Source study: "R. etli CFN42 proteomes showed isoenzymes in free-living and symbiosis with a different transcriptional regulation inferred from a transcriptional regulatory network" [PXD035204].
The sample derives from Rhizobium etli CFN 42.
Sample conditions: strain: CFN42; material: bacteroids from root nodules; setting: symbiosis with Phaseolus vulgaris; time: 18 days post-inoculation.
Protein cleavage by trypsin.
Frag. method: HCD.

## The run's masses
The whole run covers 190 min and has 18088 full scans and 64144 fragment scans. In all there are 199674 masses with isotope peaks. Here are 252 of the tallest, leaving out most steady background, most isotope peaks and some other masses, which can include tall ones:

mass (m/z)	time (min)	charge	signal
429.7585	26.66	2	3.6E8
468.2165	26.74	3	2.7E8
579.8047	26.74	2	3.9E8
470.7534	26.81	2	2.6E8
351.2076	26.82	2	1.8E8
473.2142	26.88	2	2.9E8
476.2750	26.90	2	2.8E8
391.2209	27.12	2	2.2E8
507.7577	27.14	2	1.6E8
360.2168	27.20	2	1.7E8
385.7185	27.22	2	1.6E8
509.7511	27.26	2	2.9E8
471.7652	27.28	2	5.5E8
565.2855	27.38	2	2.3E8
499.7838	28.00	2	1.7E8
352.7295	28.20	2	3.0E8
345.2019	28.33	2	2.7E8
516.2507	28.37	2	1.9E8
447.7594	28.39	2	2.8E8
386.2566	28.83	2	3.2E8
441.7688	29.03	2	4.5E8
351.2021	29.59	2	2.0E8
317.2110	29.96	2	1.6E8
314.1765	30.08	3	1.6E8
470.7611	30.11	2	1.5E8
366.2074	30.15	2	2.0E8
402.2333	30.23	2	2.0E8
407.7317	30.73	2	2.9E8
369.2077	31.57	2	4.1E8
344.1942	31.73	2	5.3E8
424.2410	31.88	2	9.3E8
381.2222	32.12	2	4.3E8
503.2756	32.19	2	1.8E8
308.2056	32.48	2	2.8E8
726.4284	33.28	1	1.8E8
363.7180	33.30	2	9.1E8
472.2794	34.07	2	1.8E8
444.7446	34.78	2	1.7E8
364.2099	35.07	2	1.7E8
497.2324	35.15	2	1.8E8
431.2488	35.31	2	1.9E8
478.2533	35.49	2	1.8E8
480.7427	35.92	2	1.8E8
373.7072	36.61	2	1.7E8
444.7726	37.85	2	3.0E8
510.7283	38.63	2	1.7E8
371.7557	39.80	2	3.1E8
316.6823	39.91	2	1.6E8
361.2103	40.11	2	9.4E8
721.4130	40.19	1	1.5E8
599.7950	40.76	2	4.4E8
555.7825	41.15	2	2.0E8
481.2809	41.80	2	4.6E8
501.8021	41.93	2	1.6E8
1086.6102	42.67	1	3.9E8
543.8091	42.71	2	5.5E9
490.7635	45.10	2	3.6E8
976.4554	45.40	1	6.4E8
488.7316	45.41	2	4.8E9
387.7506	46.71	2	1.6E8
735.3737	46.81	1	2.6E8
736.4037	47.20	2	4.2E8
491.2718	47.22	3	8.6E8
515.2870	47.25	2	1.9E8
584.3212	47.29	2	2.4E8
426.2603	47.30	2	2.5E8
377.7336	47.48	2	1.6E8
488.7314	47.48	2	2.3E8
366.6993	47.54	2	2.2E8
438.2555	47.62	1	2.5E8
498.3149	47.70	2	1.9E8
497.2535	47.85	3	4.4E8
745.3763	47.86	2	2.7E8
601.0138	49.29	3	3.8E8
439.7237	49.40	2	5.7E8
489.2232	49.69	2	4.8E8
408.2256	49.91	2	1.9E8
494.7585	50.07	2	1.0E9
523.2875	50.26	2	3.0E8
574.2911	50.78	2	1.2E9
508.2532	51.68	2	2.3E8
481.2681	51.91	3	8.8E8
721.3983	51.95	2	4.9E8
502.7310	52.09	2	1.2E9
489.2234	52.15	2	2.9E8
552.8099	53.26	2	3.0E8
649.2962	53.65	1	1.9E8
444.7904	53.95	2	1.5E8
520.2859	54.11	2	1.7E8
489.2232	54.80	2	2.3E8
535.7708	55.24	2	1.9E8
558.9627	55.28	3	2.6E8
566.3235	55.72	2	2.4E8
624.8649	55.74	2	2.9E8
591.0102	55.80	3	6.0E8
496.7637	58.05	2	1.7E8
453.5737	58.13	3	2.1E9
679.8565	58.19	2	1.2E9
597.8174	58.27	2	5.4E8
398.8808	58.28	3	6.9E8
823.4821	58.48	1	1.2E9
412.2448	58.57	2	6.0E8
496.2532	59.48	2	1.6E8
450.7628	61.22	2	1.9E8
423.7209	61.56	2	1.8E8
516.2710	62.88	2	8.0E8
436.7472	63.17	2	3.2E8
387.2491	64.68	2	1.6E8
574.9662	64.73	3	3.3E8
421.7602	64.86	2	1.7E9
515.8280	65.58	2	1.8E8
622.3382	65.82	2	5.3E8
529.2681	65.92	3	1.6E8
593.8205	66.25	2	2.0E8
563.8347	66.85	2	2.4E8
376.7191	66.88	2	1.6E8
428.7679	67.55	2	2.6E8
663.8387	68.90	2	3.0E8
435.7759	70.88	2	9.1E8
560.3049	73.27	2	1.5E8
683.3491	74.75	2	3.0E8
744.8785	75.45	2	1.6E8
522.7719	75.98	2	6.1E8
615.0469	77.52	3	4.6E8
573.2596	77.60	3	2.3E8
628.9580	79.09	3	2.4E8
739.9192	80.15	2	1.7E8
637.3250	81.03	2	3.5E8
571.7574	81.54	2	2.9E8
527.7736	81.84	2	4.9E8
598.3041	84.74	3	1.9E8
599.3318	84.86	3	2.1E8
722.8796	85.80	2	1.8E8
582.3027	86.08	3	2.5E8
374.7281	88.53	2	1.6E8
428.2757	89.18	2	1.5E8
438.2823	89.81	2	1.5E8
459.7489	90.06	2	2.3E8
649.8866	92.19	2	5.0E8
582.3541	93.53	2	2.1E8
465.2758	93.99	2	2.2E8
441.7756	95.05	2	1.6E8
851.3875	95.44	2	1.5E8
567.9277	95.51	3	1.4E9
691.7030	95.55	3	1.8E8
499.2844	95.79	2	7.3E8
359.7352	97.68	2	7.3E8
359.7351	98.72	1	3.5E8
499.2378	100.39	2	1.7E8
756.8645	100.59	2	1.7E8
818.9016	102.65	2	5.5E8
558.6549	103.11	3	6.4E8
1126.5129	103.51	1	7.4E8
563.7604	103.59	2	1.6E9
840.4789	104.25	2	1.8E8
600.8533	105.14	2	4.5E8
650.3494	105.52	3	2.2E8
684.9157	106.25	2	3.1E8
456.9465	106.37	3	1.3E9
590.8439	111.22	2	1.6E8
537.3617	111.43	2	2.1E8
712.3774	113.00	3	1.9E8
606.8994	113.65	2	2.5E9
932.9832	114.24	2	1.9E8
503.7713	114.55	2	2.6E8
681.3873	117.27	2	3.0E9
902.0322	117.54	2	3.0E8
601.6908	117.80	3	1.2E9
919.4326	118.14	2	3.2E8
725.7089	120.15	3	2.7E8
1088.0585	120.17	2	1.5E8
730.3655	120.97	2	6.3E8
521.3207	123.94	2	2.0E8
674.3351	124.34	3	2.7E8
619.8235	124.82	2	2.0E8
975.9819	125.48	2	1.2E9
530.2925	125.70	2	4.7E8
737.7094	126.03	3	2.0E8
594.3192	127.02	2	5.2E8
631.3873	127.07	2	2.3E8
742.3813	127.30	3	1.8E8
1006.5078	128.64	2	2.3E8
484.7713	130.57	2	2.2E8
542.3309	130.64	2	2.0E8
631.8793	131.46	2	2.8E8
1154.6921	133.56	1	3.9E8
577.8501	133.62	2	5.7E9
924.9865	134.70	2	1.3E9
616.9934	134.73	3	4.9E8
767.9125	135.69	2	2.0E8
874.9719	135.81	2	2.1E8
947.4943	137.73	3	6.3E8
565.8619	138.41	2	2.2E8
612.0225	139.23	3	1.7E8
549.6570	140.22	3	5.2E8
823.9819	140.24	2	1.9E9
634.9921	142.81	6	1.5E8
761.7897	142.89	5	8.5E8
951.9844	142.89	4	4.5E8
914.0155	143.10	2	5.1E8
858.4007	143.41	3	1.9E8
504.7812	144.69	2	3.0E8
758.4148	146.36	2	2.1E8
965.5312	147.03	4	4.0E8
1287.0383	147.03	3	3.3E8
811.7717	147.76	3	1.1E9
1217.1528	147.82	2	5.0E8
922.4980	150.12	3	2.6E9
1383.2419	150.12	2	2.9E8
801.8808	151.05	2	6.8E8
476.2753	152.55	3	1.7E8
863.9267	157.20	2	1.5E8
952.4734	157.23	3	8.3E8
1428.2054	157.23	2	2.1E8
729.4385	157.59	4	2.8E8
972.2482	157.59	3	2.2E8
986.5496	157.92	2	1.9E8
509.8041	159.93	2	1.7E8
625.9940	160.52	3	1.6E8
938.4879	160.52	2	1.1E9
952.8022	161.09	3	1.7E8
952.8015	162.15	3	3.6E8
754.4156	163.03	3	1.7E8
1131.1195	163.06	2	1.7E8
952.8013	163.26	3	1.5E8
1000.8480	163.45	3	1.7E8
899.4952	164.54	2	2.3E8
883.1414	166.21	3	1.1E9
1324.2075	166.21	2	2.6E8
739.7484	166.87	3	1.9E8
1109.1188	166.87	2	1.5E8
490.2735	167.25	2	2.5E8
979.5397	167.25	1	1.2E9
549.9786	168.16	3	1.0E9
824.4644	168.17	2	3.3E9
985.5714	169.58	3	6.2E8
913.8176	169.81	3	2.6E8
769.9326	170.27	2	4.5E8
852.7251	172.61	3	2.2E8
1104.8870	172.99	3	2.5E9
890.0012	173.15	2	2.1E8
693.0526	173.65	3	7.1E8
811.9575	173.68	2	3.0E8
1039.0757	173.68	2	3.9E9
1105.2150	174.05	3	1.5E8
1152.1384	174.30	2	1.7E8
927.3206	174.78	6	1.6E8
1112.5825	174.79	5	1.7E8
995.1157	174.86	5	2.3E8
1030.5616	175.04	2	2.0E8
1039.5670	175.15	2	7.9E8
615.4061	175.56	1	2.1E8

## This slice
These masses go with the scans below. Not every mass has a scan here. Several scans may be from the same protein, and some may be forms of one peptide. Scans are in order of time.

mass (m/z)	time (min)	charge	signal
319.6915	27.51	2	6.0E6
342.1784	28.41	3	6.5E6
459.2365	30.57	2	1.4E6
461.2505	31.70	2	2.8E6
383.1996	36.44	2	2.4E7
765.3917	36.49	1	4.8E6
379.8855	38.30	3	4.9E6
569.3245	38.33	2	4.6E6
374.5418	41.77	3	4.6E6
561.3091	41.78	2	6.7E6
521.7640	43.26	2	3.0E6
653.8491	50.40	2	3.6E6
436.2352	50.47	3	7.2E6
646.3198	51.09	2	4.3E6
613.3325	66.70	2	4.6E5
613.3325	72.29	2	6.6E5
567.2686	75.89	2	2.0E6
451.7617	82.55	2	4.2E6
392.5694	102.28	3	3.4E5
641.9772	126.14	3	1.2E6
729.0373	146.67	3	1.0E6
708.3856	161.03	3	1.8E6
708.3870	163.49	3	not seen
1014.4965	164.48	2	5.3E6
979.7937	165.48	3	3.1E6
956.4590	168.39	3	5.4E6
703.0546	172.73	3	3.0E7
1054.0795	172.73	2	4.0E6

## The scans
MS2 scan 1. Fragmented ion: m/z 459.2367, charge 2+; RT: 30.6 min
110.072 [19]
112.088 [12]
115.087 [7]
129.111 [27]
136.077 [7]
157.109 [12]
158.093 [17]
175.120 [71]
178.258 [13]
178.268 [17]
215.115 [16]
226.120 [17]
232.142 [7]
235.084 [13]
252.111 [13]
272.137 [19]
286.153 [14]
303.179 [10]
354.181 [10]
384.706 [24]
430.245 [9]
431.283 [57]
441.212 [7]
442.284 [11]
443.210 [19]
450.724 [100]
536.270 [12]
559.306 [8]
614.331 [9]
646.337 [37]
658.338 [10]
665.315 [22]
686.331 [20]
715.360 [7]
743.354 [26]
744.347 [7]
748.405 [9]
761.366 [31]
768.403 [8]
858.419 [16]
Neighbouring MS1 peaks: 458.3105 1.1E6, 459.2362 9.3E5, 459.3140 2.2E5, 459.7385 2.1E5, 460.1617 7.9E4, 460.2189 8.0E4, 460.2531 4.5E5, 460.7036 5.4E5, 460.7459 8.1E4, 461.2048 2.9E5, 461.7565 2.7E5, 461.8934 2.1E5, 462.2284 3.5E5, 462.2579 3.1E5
Leading candidate: RDSVPMGR, 99%
Peaks accounted for: [(450.724, "parent-NH3++"), (175.120, "y1+"), (646.337, "y6+"), (761.366, "y7+"), (743.354, "b7+"), (686.331, "b6+"), (272.137, "b2+"), (443.210, "y4-NH3+"), (158.093, "y1-NH3+"), (215.115, "y2-NH3+"), (112.088, "Imm-R-NH3"), (157.109, "y1-H2O+"), (658.338, "a6+"), (559.306, "y5+"), (441.212, "b4-NH3+"), (715.360, "a7+"), (232.142, "y2+")]

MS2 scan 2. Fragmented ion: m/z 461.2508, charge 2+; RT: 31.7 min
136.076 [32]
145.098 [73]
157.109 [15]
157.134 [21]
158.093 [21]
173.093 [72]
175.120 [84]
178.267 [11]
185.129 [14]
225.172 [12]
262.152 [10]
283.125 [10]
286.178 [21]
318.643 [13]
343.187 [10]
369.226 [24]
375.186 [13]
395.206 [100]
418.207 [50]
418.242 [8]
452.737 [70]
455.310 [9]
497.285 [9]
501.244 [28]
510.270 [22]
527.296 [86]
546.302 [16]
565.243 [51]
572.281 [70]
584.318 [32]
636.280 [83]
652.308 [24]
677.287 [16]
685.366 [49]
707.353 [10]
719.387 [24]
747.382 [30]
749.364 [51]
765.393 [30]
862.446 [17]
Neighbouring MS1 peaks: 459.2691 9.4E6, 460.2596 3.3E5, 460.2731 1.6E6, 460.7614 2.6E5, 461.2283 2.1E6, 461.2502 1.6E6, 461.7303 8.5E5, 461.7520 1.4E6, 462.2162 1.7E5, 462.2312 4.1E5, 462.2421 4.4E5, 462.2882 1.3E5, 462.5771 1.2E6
Leading candidate: RLAADGYR, 99%
Peaks accounted for: [(395.206, "y3+"), (527.296, "b5+"), (175.120, "y1+"), (452.737, "parent-NH3++"), (584.318, "b6+"), (136.076, "Imm-Y"), (747.382, "b7+"), (765.393, "y7+"), (719.387, "a7+"), (652.308, "y6+"), (510.270, "b5-NH3+"), (158.093, "y1-NH3+"), (157.109, "y1-H2O+")]
Likely also present: TALAM(ox)GADR/2 at m/z 461.23, with b2+ 173.093, b3+ 286.178, y4+ 418.207, y5+ 565.243, y6+ 636.280, y7+ 749.364

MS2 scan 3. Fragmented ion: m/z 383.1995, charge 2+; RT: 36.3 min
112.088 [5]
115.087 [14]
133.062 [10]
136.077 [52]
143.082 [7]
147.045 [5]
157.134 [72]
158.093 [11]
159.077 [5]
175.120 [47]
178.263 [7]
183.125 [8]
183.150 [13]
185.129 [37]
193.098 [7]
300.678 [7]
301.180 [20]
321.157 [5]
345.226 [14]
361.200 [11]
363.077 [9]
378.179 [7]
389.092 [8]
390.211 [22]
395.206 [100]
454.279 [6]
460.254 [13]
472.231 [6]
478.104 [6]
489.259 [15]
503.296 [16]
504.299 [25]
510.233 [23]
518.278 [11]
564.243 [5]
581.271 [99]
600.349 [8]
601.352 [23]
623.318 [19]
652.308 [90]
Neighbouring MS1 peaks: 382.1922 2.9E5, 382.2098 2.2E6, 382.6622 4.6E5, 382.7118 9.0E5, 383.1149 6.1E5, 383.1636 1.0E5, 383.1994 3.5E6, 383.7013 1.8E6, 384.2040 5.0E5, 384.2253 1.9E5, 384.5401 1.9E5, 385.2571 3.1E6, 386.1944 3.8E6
Against scan 2, this peptide measures about 156.10 Da lighter. Shared peaks include scan 2's y1+, y3+ and y6+.
Leading candidate: LAADGYR, 99%
Peaks accounted for: [(395.206, "y3+"), (581.271, "y5+"), (652.308, "y6+"), (157.134, "a2+"), (136.077, "Imm-Y"), (175.120, "y1+"), (185.129, "b2+"), (510.233, "y4+"), (115.087, "int. AA-CO"), (158.093, "y1-NH3+"), (378.179, "y3-NH3+"), (143.082, "int. AA"), (112.088, "Imm-R-NH3"), (321.157, "y2-NH3+"), (564.243, "y5-NH3+")]

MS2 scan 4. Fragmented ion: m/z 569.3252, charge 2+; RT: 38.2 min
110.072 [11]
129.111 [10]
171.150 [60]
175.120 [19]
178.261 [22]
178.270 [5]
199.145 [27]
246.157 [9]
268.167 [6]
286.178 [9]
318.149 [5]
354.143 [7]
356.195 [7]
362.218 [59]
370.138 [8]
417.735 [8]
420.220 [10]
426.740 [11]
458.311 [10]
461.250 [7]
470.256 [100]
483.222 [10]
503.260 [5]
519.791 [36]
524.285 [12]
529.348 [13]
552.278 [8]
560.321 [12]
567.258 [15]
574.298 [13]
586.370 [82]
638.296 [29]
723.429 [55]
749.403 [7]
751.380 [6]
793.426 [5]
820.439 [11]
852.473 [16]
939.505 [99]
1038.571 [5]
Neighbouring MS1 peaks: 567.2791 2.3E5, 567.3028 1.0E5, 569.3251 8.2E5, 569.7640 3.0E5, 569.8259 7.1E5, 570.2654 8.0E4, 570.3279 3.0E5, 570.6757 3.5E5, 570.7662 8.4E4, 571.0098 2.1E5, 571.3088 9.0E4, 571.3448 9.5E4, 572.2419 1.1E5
Leading candidate: VVSEHGALVAR, 99%
Peaks accounted for: [(470.256, "y9++"), (939.505, "y9+"), (586.370, "y6+"), (171.150, "a2+"), (362.218, "y7++"), (723.429, "y7+"), (519.791, "y10++"), (199.145, "b2+"), (175.120, "y1+"), (852.473, "y8+"), (529.348, "y5+"), (560.321, "parent-H2O++"), (524.285, "a5+"), (426.740, "y8++"), (110.072, "Imm-H"), (458.311, "y4+"), (286.178, "b3+"), (246.157, "y2+"), (552.278, "b5+"), (417.735, "y8-H2O++"), (354.143, "int. SEH"), (461.250, "y9-H2O++"), (268.167, "b3-H2O+"), (1038.571, "y10+"), (793.426, "b8+")]
Likely also present: EGSNLAM(ox)TSGR/2 at m/z 569.76, with y4+ 420.220, y5+ 567.258, y6+ 638.296, y7+ 751.380

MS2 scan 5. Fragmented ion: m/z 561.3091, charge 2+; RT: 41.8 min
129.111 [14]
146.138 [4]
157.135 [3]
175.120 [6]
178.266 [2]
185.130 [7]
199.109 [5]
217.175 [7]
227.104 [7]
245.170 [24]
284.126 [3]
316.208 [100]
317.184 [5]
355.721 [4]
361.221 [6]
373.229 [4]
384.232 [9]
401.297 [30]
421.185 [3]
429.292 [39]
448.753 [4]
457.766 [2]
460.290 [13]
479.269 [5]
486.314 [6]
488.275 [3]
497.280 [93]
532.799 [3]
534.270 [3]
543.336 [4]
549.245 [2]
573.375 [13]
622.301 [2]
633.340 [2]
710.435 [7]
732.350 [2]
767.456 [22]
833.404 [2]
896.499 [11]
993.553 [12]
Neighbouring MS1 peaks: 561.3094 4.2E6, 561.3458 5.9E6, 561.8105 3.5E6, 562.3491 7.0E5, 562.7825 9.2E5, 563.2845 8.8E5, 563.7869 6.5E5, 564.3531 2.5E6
Leading candidate: GAPEGHIVSVR, 99%
Peaks accounted for: [(497.280, "y9++"), (767.456, "y7+"), (460.290, "y4+"), (573.375, "y5+"), (993.553, "y9+"), (896.499, "y8+"), (384.232, "y7++"), (227.104, "int. PE"), (710.435, "y6+"), (361.221, "y3+"), (175.120, "y1+"), (199.109, "int. PE-CO"), (448.753, "y8++"), (355.721, "y6++"), (532.799, "y10++"), (534.270, "int. PEGHI"), (421.185, "int. PEGH"), (284.126, "int. PEG"), (488.275, "y9-H2O++"), (549.245, "b6+"), (633.340, "int. PEGHIV")]

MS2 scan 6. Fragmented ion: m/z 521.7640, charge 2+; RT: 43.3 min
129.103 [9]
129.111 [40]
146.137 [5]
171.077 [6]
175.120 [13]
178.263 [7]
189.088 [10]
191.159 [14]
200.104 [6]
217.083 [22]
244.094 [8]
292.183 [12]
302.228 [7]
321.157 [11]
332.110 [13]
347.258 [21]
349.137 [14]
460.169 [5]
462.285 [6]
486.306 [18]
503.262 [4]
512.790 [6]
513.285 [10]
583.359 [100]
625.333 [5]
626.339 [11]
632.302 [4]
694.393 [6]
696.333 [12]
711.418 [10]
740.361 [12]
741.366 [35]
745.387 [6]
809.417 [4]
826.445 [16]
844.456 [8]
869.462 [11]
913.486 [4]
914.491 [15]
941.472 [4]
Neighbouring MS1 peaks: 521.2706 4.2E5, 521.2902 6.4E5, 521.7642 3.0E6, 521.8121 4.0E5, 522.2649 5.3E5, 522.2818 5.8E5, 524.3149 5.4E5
Leading candidate: TDDQPPLTR, 99%
Peaks accounted for: [(583.359, "y5+"), (217.083, "b2+"), (486.306, "y4+"), (826.445, "y7+"), (332.110, "b3+"), (175.120, "y1+"), (292.183, "y5++"), (711.418, "y6+"), (189.088, "a2+"), (244.094, "int. DQ"), (694.393, "y6-NH3+"), (460.169, "b4+"), (941.472, "y8+"), (809.417, "y7-NH3+")]

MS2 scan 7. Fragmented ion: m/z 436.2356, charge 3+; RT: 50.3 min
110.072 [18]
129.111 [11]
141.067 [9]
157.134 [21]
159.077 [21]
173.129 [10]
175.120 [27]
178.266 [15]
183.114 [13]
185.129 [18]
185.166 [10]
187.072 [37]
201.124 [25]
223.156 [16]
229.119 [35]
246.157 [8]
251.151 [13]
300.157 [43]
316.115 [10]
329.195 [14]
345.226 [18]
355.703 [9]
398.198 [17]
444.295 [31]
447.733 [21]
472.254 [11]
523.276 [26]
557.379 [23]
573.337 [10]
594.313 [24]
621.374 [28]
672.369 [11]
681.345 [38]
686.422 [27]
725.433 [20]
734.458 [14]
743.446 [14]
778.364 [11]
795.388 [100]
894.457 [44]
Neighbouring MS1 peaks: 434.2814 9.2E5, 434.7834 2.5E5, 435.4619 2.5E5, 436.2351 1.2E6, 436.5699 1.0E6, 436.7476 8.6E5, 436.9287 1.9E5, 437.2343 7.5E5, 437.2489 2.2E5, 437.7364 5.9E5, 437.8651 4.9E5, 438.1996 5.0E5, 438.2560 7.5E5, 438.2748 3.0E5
Leading candidate: IDALVNSAGHGPR, 99%
Peaks accounted for: [(795.388, "y8+"), (894.457, "y9+"), (300.157, "b3+"), (681.345, "y7+"), (187.072, "int. DA"), (229.119, "b2+"), (175.120, "y1+"), (523.276, "y5+"), (201.124, "a2+"), (594.313, "y6+"), (159.077, "int. SA"), (157.134, "int. AL-CO"), (447.733, "y9++"), (110.072, "Imm-H"), (185.129, "int. AL"), (398.198, "y8++"), (329.195, "y3+"), (778.364, "y8-NH3+"), (141.067, "int. SA-H2O")]

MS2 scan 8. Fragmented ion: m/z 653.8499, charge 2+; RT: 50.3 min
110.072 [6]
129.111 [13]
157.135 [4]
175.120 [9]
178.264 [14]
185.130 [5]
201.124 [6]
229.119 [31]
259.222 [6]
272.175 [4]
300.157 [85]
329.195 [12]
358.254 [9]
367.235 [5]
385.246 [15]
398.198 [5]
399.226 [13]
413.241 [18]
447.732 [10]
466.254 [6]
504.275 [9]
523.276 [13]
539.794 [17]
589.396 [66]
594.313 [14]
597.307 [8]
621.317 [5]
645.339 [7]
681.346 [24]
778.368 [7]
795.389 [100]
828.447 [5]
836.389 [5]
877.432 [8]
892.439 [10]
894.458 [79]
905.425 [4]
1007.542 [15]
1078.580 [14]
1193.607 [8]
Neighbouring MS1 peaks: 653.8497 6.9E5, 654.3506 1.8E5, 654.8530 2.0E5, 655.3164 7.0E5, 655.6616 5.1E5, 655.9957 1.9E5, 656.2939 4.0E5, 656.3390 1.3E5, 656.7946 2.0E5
The same neutral mass as scan 7, at another charge and at about the same time. Shared peaks include scan 7's y3+, y5+, y6+, y7+, y8+, y8++, y9+ and y9++.
Leading candidate: IDALVNSAGHGPR, 99%
Peaks accounted for: [(795.389, "y8+"), (300.157, "b3+"), (894.458, "y9+"), (229.119, "b2+"), (681.346, "y7+"), (413.241, "b4+"), (539.794, "y11++"), (1007.542, "y10+"), (385.246, "a4+"), (1078.580, "y11+"), (594.313, "y6+"), (399.226, "int. DALV"), (523.276, "y5+"), (329.195, "y3+"), (447.732, "y9++"), (175.120, "y1+"), (504.275, "y10++"), (597.307, "y12++"), (877.432, "y9-NH3+"), (1193.607, "y12+"), (778.368, "y8-NH3+"), (645.339, "parent-NH3++"), (110.072, "Imm-H"), (201.124, "a2+"), (466.254, "y4+"), (398.198, "y8++"), (185.130, "int. AL"), (157.135, "int. AL-CO"), (272.175, "y2+")]

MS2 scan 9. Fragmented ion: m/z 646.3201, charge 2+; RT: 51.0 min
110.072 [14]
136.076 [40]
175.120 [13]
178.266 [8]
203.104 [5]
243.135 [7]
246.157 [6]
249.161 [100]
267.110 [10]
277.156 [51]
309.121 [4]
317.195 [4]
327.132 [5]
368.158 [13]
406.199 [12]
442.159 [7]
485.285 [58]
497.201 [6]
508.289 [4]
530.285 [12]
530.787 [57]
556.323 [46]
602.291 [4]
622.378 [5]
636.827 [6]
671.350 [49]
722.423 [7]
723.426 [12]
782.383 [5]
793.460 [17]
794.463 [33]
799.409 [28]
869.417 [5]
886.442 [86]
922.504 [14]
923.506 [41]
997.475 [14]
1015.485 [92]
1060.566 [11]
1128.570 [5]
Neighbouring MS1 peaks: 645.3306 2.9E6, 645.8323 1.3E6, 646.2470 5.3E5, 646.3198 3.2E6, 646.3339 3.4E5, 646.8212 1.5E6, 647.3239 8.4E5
Leading candidate: YLESQDAPAAAR, 99%
Peaks accounted for: [(249.161, "a2+"), (1015.485, "y10+"), (886.442, "y9+"), (485.285, "y5+"), (277.156, "b2+"), (671.350, "y7+"), (556.323, "y6+"), (136.076, "Imm-Y"), (799.409, "y8+"), (997.475, "y10-H2O+"), (175.120, "y1+"), (406.199, "b3+"), (243.135, "int. LE"), (246.157, "y2+"), (1128.570, "y11+"), (782.383, "y8-NH3+"), (869.417, "y9-NH3+"), (317.195, "y3+")]
Likely also present: TEHEATLAYVR/2 at m/z 645.33, with b3+ 368.158, b4+ 497.201, y4+ 508.289, y6+ 722.423, y7+ 793.460, y8+ 922.504

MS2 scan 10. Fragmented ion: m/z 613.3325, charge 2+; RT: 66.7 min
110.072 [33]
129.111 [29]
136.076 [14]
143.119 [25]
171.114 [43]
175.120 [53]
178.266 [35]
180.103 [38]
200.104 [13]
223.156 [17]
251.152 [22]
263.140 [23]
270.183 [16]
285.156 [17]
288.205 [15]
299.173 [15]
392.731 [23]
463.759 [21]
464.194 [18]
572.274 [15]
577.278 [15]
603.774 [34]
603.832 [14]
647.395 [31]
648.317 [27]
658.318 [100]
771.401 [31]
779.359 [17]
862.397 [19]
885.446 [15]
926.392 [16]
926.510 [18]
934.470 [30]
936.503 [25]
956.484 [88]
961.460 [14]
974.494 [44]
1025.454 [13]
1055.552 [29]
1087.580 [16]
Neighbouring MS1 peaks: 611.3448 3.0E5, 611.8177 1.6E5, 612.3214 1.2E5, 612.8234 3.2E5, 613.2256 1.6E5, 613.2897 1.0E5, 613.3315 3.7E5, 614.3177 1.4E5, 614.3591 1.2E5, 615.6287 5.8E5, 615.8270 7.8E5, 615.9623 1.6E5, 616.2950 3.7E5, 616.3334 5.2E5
Leading candidate: VAVGQLPEEQR, 99%
Peaks accounted for: [(658.318, "y5+"), (956.484, "y8+"), (175.120, "y1+"), (171.114, "b2+"), (771.401, "y6+"), (647.395, "b7-H2O+"), (1055.552, "y9+"), (143.119, "a2+"), (285.156, "int. VGQ"), (270.183, "b3+")]
Likely also present: QAVMM(ox)AIC(cam)ER/2 at m/z 612.78, with b2+ 200.104, b3+ 299.173, y3+ 464.194, y4+ 577.278, y5+ 648.317, y7+ 926.392

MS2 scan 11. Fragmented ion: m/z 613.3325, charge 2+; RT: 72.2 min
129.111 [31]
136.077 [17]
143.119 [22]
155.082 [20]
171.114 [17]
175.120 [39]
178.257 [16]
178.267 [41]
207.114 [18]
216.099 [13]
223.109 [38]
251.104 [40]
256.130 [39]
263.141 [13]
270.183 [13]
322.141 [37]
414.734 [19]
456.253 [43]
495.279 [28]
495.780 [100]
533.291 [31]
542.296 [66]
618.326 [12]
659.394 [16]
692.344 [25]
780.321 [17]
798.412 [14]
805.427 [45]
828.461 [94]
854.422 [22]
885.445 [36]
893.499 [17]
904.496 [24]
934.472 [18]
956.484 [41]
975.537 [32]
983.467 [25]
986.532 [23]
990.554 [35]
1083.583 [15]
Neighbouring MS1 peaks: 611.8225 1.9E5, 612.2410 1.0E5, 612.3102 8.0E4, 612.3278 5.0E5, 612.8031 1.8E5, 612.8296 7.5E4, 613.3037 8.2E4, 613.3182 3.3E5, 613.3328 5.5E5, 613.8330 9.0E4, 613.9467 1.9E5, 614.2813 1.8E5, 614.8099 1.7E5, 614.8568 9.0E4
Same precursor as scan 10, but 5 min later. Shared peaks include scan 10's b2+, b3+, y1+ and y8+.
Leading candidate: VAVGQLPEEQR, 90%
Peaks accounted for: [(956.484, "y8+"), (175.120, "y1+"), (143.119, "a2+"), (171.114, "b2+"), (270.183, "b3+")]

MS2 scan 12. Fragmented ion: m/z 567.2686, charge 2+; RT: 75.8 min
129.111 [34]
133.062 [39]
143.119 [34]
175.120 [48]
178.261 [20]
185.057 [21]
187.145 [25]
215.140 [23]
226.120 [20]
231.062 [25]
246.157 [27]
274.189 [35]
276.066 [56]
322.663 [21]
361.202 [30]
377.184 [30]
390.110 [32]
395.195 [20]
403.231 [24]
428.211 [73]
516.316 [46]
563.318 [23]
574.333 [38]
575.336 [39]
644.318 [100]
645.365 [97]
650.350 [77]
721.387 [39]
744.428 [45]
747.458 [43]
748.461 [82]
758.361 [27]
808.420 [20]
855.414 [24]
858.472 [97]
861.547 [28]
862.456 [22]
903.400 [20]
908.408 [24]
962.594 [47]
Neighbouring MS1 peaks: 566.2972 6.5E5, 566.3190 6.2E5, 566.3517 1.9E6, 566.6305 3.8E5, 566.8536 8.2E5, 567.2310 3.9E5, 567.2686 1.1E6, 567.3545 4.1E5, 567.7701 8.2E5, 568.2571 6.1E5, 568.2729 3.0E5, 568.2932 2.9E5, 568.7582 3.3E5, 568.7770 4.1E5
Leading candidate: DC(cam)NVEIEVR, 99%
Peaks accounted for: [(858.472, "y7+"), (645.365, "y5+"), (276.066, "b2+"), (175.120, "y1+"), (516.316, "y4+"), (744.428, "y6+"), (274.189, "y2+"), (390.110, "b3+"), (403.231, "y3+")]

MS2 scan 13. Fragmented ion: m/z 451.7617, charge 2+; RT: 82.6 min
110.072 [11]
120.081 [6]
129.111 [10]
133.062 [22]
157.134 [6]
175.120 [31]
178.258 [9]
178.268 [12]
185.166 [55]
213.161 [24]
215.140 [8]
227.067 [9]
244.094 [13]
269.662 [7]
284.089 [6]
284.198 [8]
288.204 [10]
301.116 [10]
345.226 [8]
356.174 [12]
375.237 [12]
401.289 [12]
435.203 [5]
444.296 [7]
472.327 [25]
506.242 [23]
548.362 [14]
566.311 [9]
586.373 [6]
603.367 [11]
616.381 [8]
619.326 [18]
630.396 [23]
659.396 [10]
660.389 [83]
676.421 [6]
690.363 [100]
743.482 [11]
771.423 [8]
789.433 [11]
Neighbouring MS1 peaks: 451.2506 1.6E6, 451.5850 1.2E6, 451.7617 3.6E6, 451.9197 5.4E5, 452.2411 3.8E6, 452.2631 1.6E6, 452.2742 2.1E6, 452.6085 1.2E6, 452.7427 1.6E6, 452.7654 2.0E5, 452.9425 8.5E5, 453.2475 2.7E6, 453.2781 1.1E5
Leading candidate: LVALAMER, 99%
Peaks accounted for: [(690.363, "y6+"), (185.166, "a2+"), (175.120, "y1+"), (213.161, "b2+"), (506.242, "y4+"), (619.326, "y5+"), (789.433, "y7+"), (284.198, "b3+"), (771.423, "y7-H2O+"), (435.203, "y3+")]

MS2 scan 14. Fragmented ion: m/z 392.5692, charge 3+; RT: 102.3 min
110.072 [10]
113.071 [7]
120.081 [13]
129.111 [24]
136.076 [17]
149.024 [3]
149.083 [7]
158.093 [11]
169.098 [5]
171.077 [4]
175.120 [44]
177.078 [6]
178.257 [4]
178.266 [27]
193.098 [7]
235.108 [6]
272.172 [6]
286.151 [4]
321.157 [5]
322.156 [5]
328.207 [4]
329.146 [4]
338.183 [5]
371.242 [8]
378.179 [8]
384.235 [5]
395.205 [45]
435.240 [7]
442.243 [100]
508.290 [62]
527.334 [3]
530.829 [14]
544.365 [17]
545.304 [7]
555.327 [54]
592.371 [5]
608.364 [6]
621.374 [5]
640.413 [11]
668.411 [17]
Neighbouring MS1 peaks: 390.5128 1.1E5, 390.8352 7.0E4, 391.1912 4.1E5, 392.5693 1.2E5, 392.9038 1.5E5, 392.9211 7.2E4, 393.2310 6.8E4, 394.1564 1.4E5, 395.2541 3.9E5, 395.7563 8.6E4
Leading candidate: RLGDIIIGYR, 98%
Peaks accounted for: [(442.243, "b4+"), (508.290, "y4+"), (555.327, "b5+"), (395.205, "y3+"), (175.120, "y1+"), (136.076, "Imm-Y"), (668.411, "b6+"), (640.413, "a6+"), (158.093, "y1-NH3+"), (378.179, "y3-NH3+"), (338.183, "y2+"), (621.374, "y5+"), (321.157, "y2-NH3+"), (527.334, "a5+")]

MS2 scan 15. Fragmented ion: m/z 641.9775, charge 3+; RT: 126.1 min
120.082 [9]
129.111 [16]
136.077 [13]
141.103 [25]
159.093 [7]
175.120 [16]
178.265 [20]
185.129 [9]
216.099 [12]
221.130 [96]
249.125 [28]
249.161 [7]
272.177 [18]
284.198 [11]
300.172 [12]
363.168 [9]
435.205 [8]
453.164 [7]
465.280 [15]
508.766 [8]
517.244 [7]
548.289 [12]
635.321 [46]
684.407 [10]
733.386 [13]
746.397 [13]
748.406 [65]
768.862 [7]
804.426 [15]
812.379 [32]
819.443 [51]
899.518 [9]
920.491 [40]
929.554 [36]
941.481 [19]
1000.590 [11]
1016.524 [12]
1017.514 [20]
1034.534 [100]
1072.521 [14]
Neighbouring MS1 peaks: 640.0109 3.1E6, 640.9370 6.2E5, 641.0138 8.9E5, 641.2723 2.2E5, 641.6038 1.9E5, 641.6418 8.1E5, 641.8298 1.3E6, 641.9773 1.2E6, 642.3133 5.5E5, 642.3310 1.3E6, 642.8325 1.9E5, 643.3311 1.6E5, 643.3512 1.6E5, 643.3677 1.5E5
Leading candidate: LWSSYDVMHATISEGAR via the M+1 peak, 90%
Peaks accounted for: [(812.379, "y15++"), (941.481, "y9+"), (272.177, "a2+"), (175.120, "y1+"), (804.426, "y8+"), (1072.521, "y10+"), (733.386, "y7+"), (136.077, "Imm-Y"), (300.172, "b2+"), (159.093, "Imm-W"), (768.862, "y14++")]

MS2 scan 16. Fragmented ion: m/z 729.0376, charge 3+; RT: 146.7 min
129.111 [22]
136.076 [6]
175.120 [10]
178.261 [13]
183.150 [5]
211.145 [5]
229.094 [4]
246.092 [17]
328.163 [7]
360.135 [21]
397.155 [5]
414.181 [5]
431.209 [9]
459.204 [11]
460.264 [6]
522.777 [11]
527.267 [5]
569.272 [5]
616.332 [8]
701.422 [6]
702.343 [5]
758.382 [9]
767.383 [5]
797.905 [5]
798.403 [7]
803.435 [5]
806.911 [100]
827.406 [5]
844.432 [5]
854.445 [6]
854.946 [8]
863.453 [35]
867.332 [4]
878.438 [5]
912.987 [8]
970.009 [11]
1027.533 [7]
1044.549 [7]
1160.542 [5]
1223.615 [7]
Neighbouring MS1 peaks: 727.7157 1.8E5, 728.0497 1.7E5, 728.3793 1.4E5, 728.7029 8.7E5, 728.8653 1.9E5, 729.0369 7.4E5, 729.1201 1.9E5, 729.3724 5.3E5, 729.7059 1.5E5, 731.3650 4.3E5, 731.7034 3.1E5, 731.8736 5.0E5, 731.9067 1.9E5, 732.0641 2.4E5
Leading candidate: MNNVLPGWIDSLPATDERR via the M+1 peak, 99%
Peaks accounted for: [(806.911, "y14++"), (863.453, "y15++"), (360.135, "b3+"), (246.092, "b2+"), (970.009, "y17++"), (522.777, "y9++"), (459.204, "b4+"), (175.120, "y1+"), (758.382, "y13++"), (431.209, "a4+"), (912.987, "y16++"), (854.946, "y15-NH3++"), (798.403, "y14-NH3++"), (328.163, "int. NNV"), (1044.549, "y9+"), (460.264, "y3+"), (854.445, "y15-H2O++"), (569.272, "int. PGWID"), (797.905, "y14-H2O++"), (183.150, "int. LP-CO"), (211.145, "int. LP"), (827.406, "y7-NH3+"), (844.432, "y7+"), (229.094, "int. NN")]

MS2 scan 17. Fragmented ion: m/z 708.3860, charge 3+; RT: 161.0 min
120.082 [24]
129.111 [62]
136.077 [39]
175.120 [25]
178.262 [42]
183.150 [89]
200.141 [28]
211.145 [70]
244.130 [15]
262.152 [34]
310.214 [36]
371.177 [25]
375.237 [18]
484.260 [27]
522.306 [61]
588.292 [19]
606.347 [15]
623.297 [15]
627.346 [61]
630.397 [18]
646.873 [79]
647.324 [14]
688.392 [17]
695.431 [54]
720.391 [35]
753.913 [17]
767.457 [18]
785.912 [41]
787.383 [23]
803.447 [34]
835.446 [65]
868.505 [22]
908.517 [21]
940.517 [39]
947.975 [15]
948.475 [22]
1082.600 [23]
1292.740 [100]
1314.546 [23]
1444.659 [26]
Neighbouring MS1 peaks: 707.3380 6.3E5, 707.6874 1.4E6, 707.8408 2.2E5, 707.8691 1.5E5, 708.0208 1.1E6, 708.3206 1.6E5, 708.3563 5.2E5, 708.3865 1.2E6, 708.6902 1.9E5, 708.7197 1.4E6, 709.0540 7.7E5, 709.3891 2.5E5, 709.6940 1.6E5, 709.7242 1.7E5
Leading candidate: SGVPIVMM(ox)PLDVTHQLLTR, 95%
Peaks accounted for: [(1292.740, "y11+"), (646.873, "y11++"), (835.446, "y14++"), (627.346, "y16+++"), (785.912, "y13++"), (940.517, "y16++"), (310.214, "int. VPI"), (720.391, "y12++"), (803.447, "y14-CH4SO++"), (175.120, "y1+"), (1082.600, "y9+"), (868.505, "y7+"), (908.517, "y16-CH4SO++"), (588.292, "int. PIVMM(ox)"), (767.457, "y6+"), (630.397, "y5+"), (688.392, "y12-CH4SO++"), (753.913, "y13-CH4SO++"), (244.130, "b3+")]

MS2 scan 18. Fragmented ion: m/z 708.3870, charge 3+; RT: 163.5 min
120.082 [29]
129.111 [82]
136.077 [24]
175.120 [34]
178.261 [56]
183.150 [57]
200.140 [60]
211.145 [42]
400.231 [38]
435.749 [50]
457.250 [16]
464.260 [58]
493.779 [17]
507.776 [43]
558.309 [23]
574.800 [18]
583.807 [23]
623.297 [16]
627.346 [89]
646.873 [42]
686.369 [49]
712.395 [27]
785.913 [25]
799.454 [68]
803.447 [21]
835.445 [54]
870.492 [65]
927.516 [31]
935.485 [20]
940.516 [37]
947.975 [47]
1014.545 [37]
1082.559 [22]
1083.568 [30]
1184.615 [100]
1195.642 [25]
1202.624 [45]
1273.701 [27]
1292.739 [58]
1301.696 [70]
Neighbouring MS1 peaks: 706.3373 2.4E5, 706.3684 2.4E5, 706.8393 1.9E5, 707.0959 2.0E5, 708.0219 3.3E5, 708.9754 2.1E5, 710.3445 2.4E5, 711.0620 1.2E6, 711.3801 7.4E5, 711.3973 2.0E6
The same precursor as scan 17, but 3 min later. A modification may sit on another residue here, which would move the fragments between the two sites. Recurring here: scan 17's y1+, y11+, y11++, y13++, y14++, y16++ and y16+++.
Leading candidate: SGVPIVM(ox)MPLDVTHQLLTR, 85%
Peaks accounted for: [(627.346, "y16+++"), (1292.739, "y11+"), (835.445, "y14++"), (646.873, "y11++"), (940.516, "y16++"), (175.120, "y1+"), (712.395, "y12++"), (785.913, "y13++"), (803.447, "y14-CH4SO++")]

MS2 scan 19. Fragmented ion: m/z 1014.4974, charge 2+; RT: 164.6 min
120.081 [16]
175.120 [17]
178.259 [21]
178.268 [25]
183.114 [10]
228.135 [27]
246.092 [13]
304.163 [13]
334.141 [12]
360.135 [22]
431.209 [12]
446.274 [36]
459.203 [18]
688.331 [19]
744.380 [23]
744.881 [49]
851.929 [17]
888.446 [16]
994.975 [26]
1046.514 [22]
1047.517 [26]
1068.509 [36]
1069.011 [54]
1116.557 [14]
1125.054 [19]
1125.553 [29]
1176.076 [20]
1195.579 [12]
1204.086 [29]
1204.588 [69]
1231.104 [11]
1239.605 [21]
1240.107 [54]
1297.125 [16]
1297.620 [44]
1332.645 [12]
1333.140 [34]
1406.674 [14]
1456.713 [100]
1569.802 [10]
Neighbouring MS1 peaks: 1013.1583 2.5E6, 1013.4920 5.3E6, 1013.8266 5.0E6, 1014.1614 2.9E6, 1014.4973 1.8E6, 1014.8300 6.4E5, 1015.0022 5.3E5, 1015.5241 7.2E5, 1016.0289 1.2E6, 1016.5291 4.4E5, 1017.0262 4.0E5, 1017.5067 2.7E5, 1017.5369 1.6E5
Leading candidate: MNNVLPGWIDSLPATDER, 99%
Peaks accounted for: [(1456.713, "y13+"), (360.135, "b3+"), (688.331, "y6+"), (459.203, "b4+"), (175.120, "y1+"), (888.446, "y8+"), (1116.557, "y10+"), (246.092, "b2+"), (304.163, "y2+"), (431.209, "a4+"), (1569.802, "y14+")]

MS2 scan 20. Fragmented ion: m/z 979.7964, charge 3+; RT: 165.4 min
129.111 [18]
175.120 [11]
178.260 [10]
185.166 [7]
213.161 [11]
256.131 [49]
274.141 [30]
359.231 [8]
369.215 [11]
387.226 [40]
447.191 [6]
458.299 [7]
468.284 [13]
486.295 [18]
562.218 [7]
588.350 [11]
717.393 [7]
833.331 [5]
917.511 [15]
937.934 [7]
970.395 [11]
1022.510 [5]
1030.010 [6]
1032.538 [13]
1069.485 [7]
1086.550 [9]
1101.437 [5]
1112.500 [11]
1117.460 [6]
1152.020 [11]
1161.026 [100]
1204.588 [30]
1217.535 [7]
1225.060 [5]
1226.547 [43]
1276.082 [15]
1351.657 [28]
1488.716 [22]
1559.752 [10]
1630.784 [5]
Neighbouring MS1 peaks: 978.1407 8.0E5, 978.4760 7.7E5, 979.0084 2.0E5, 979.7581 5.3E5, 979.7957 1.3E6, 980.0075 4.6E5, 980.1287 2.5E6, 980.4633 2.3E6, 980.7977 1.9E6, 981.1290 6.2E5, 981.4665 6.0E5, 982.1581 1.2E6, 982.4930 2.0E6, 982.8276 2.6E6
Leading candidate: SSVLVMPSFDDEAAHFGDDSIEATIQR, 99%
Peaks accounted for: [(1161.026, "y21++"), (256.131, "b3-H2O+"), (1226.547, "y22++"), (387.226, "b4+"), (274.141, "b3+"), (1204.588, "y11+"), (1351.657, "y12+"), (1488.716, "y13+"), (486.295, "b5+"), (917.511, "y8+"), (1276.082, "y23++"), (1032.538, "y9+"), (468.284, "b5-H2O+"), (213.161, "int. VL"), (1112.500, "y20++"), (369.215, "b4-H2O+"), (1152.020, "y21-H2O++"), (588.350, "y5+"), (175.120, "y1+"), (1559.752, "y14+"), (359.231, "a4+"), (1217.535, "y22-H2O++"), (717.393, "y6+"), (185.166, "int. VL-CO"), (458.299, "a5+"), (562.218, "int. PSFDD"), (937.934, "y17++"), (447.191, "int. PSFD"), (1630.784, "y15+")]

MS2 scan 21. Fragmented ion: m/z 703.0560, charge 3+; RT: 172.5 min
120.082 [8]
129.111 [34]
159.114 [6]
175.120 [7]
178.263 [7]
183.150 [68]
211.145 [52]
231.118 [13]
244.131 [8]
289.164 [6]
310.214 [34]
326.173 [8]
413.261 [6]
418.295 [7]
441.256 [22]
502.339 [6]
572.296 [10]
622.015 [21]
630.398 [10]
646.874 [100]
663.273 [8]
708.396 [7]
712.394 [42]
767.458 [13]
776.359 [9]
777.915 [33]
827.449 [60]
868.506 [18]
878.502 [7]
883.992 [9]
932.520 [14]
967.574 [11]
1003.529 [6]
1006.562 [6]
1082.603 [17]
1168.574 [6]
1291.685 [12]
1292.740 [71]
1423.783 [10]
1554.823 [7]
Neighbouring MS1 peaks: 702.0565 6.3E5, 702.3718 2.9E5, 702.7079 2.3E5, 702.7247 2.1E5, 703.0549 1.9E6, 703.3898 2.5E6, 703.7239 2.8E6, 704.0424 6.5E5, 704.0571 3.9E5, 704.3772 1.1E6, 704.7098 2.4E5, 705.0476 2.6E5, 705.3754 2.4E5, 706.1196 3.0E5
Compared with scan 17, this peptide measures about 15.99 Da lighter. Shared peaks include scan 17's b3+, y1+, y5+, y6+, y7+, y9+, y11+ and y11++. Moved by the same mass, divided by the ion's charge: that scan's y12++ to 712.394, y13++ to 777.915, y14++ to 827.449, y16++ to 932.520, y16+++ to 622.015.
Leading candidate: SGVPIVMMPLDVTHQLLTR, 99%
Peaks accounted for: [(646.874, "y11++"), (1292.740, "y11+"), (183.150, "int. PI-CO"), (827.449, "y14++"), (211.145, "int. PI"), (712.394, "y12++"), (310.214, "int. VPI"), (777.915, "y13++"), (441.256, "int. PIVM"), (622.015, "y16+++"), (868.506, "y7+"), (1082.603, "y9+"), (932.520, "y16++"), (767.458, "y6+"), (231.118, "int. VM"), (967.574, "y8+"), (1423.783, "y12+"), (630.398, "y5+"), (572.296, "int. PIVMM"), (883.992, "y15++"), (326.173, "int. PLD"), (244.131, "b3+"), (175.120, "y1+"), (1554.823, "y13+"), (502.339, "y4+")]

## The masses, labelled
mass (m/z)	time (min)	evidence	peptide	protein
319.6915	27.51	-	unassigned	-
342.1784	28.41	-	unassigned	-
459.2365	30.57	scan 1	RDSVPMGR	Probable oxidoreductase protein (Q2JZT4)
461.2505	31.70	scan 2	RLAADGYR	Probable oxidoreductase protein (Q2JZT4)
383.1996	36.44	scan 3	LAADGYR	Probable oxidoreductase protein (Q2JZT4)
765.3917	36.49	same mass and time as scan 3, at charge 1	LAADGYR	Probable oxidoreductase protein (Q2JZT4)
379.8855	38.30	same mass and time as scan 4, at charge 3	VVSEHGALVAR	kdgK
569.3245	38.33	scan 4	VVSEHGALVAR	kdgK
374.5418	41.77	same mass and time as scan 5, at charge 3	GAPEGHIVSVR	fhs
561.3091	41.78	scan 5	GAPEGHIVSVR	fhs
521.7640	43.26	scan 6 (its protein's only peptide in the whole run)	TDDQPPLTR	Probable lactoylglutathione lyase protein (Q2K6Z1) (rests on one peptide)
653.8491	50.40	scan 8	IDALVNSAGHGPR	Probable oxidoreductase protein (Q2JZT4)
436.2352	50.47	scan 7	IDALVNSAGHGPR	Probable oxidoreductase protein (Q2JZT4)
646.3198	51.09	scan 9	YLESQDAPAAAR	kdgK
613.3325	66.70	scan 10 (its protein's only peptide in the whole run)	VAVGQLPEEQR	Probable RNA polymerase sigma factor protein (Sigma-70), ECF family (Q2K3A9) (rests on one peptide)
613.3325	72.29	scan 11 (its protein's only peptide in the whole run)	VAVGQLPEEQR	Probable RNA polymerase sigma factor protein (Sigma-70), ECF family (Q2K3A9) (rests on one peptide)
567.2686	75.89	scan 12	DC(cam)NVEIEVR	iunH1
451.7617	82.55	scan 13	LVALAMER	Probable oxidoreductase protein (Q2JZT4)
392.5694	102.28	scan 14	RLGDIIIGYR	fhs
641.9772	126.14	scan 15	LWSSYDVMHATISEGAR via the M+1 peak	kdgK
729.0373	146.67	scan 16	MNNVLPGWIDSLPATDERR via the M+1 peak	Probable oxidoreductase protein (Q2JZT4)
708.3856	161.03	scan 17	SGVPIVMM(ox)PLDVTHQLLTR	iunH1
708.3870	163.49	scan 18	SGVPIVM(ox)MPLDVTHQLLTR	iunH1
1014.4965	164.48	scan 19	MNNVLPGWIDSLPATDER	Probable oxidoreductase protein (Q2JZT4)
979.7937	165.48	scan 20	SSVLVMPSFDDEAAHFGDDSIEATIQR	kdgK
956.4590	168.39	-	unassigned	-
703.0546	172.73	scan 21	SGVPIVMMPLDVTHQLLTR	iunH1
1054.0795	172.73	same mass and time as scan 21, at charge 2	SGVPIVMMPLDVTHQLLTR	iunH1

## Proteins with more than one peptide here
- Scans 1, 2, 3, 7, 8, 13, 16 and 19: 7 peptides of Probable oxidoreductase protein (RHE_PF00008, Q2JZT4). These scans cover residues 8-15, 50-57, 61-73 and 157-182 of its 219 residues.
- Scans 4, 9, 15 and 20: 4 peptides of 2-dehydro-3-deoxygluconokinase protein (kdgK, Q2K5L8). These scans cover residues 159-202, 257-268 and 277-287 of its 295 residues.
- Scans 5 and 14: 2 peptides of Formate--tetrahydrofolate ligase (fhs, Q2K5P2). These scans cover residues 221-230 and 504-514 of its 559 residues.
- Scans 12, 17, 18 and 21: 2 peptides of Inosine-uridine preferring nucleoside hydrolase protein (iunH1, Q2KD98). These scans cover residues 185-203 and 262-270 of its 314 residues.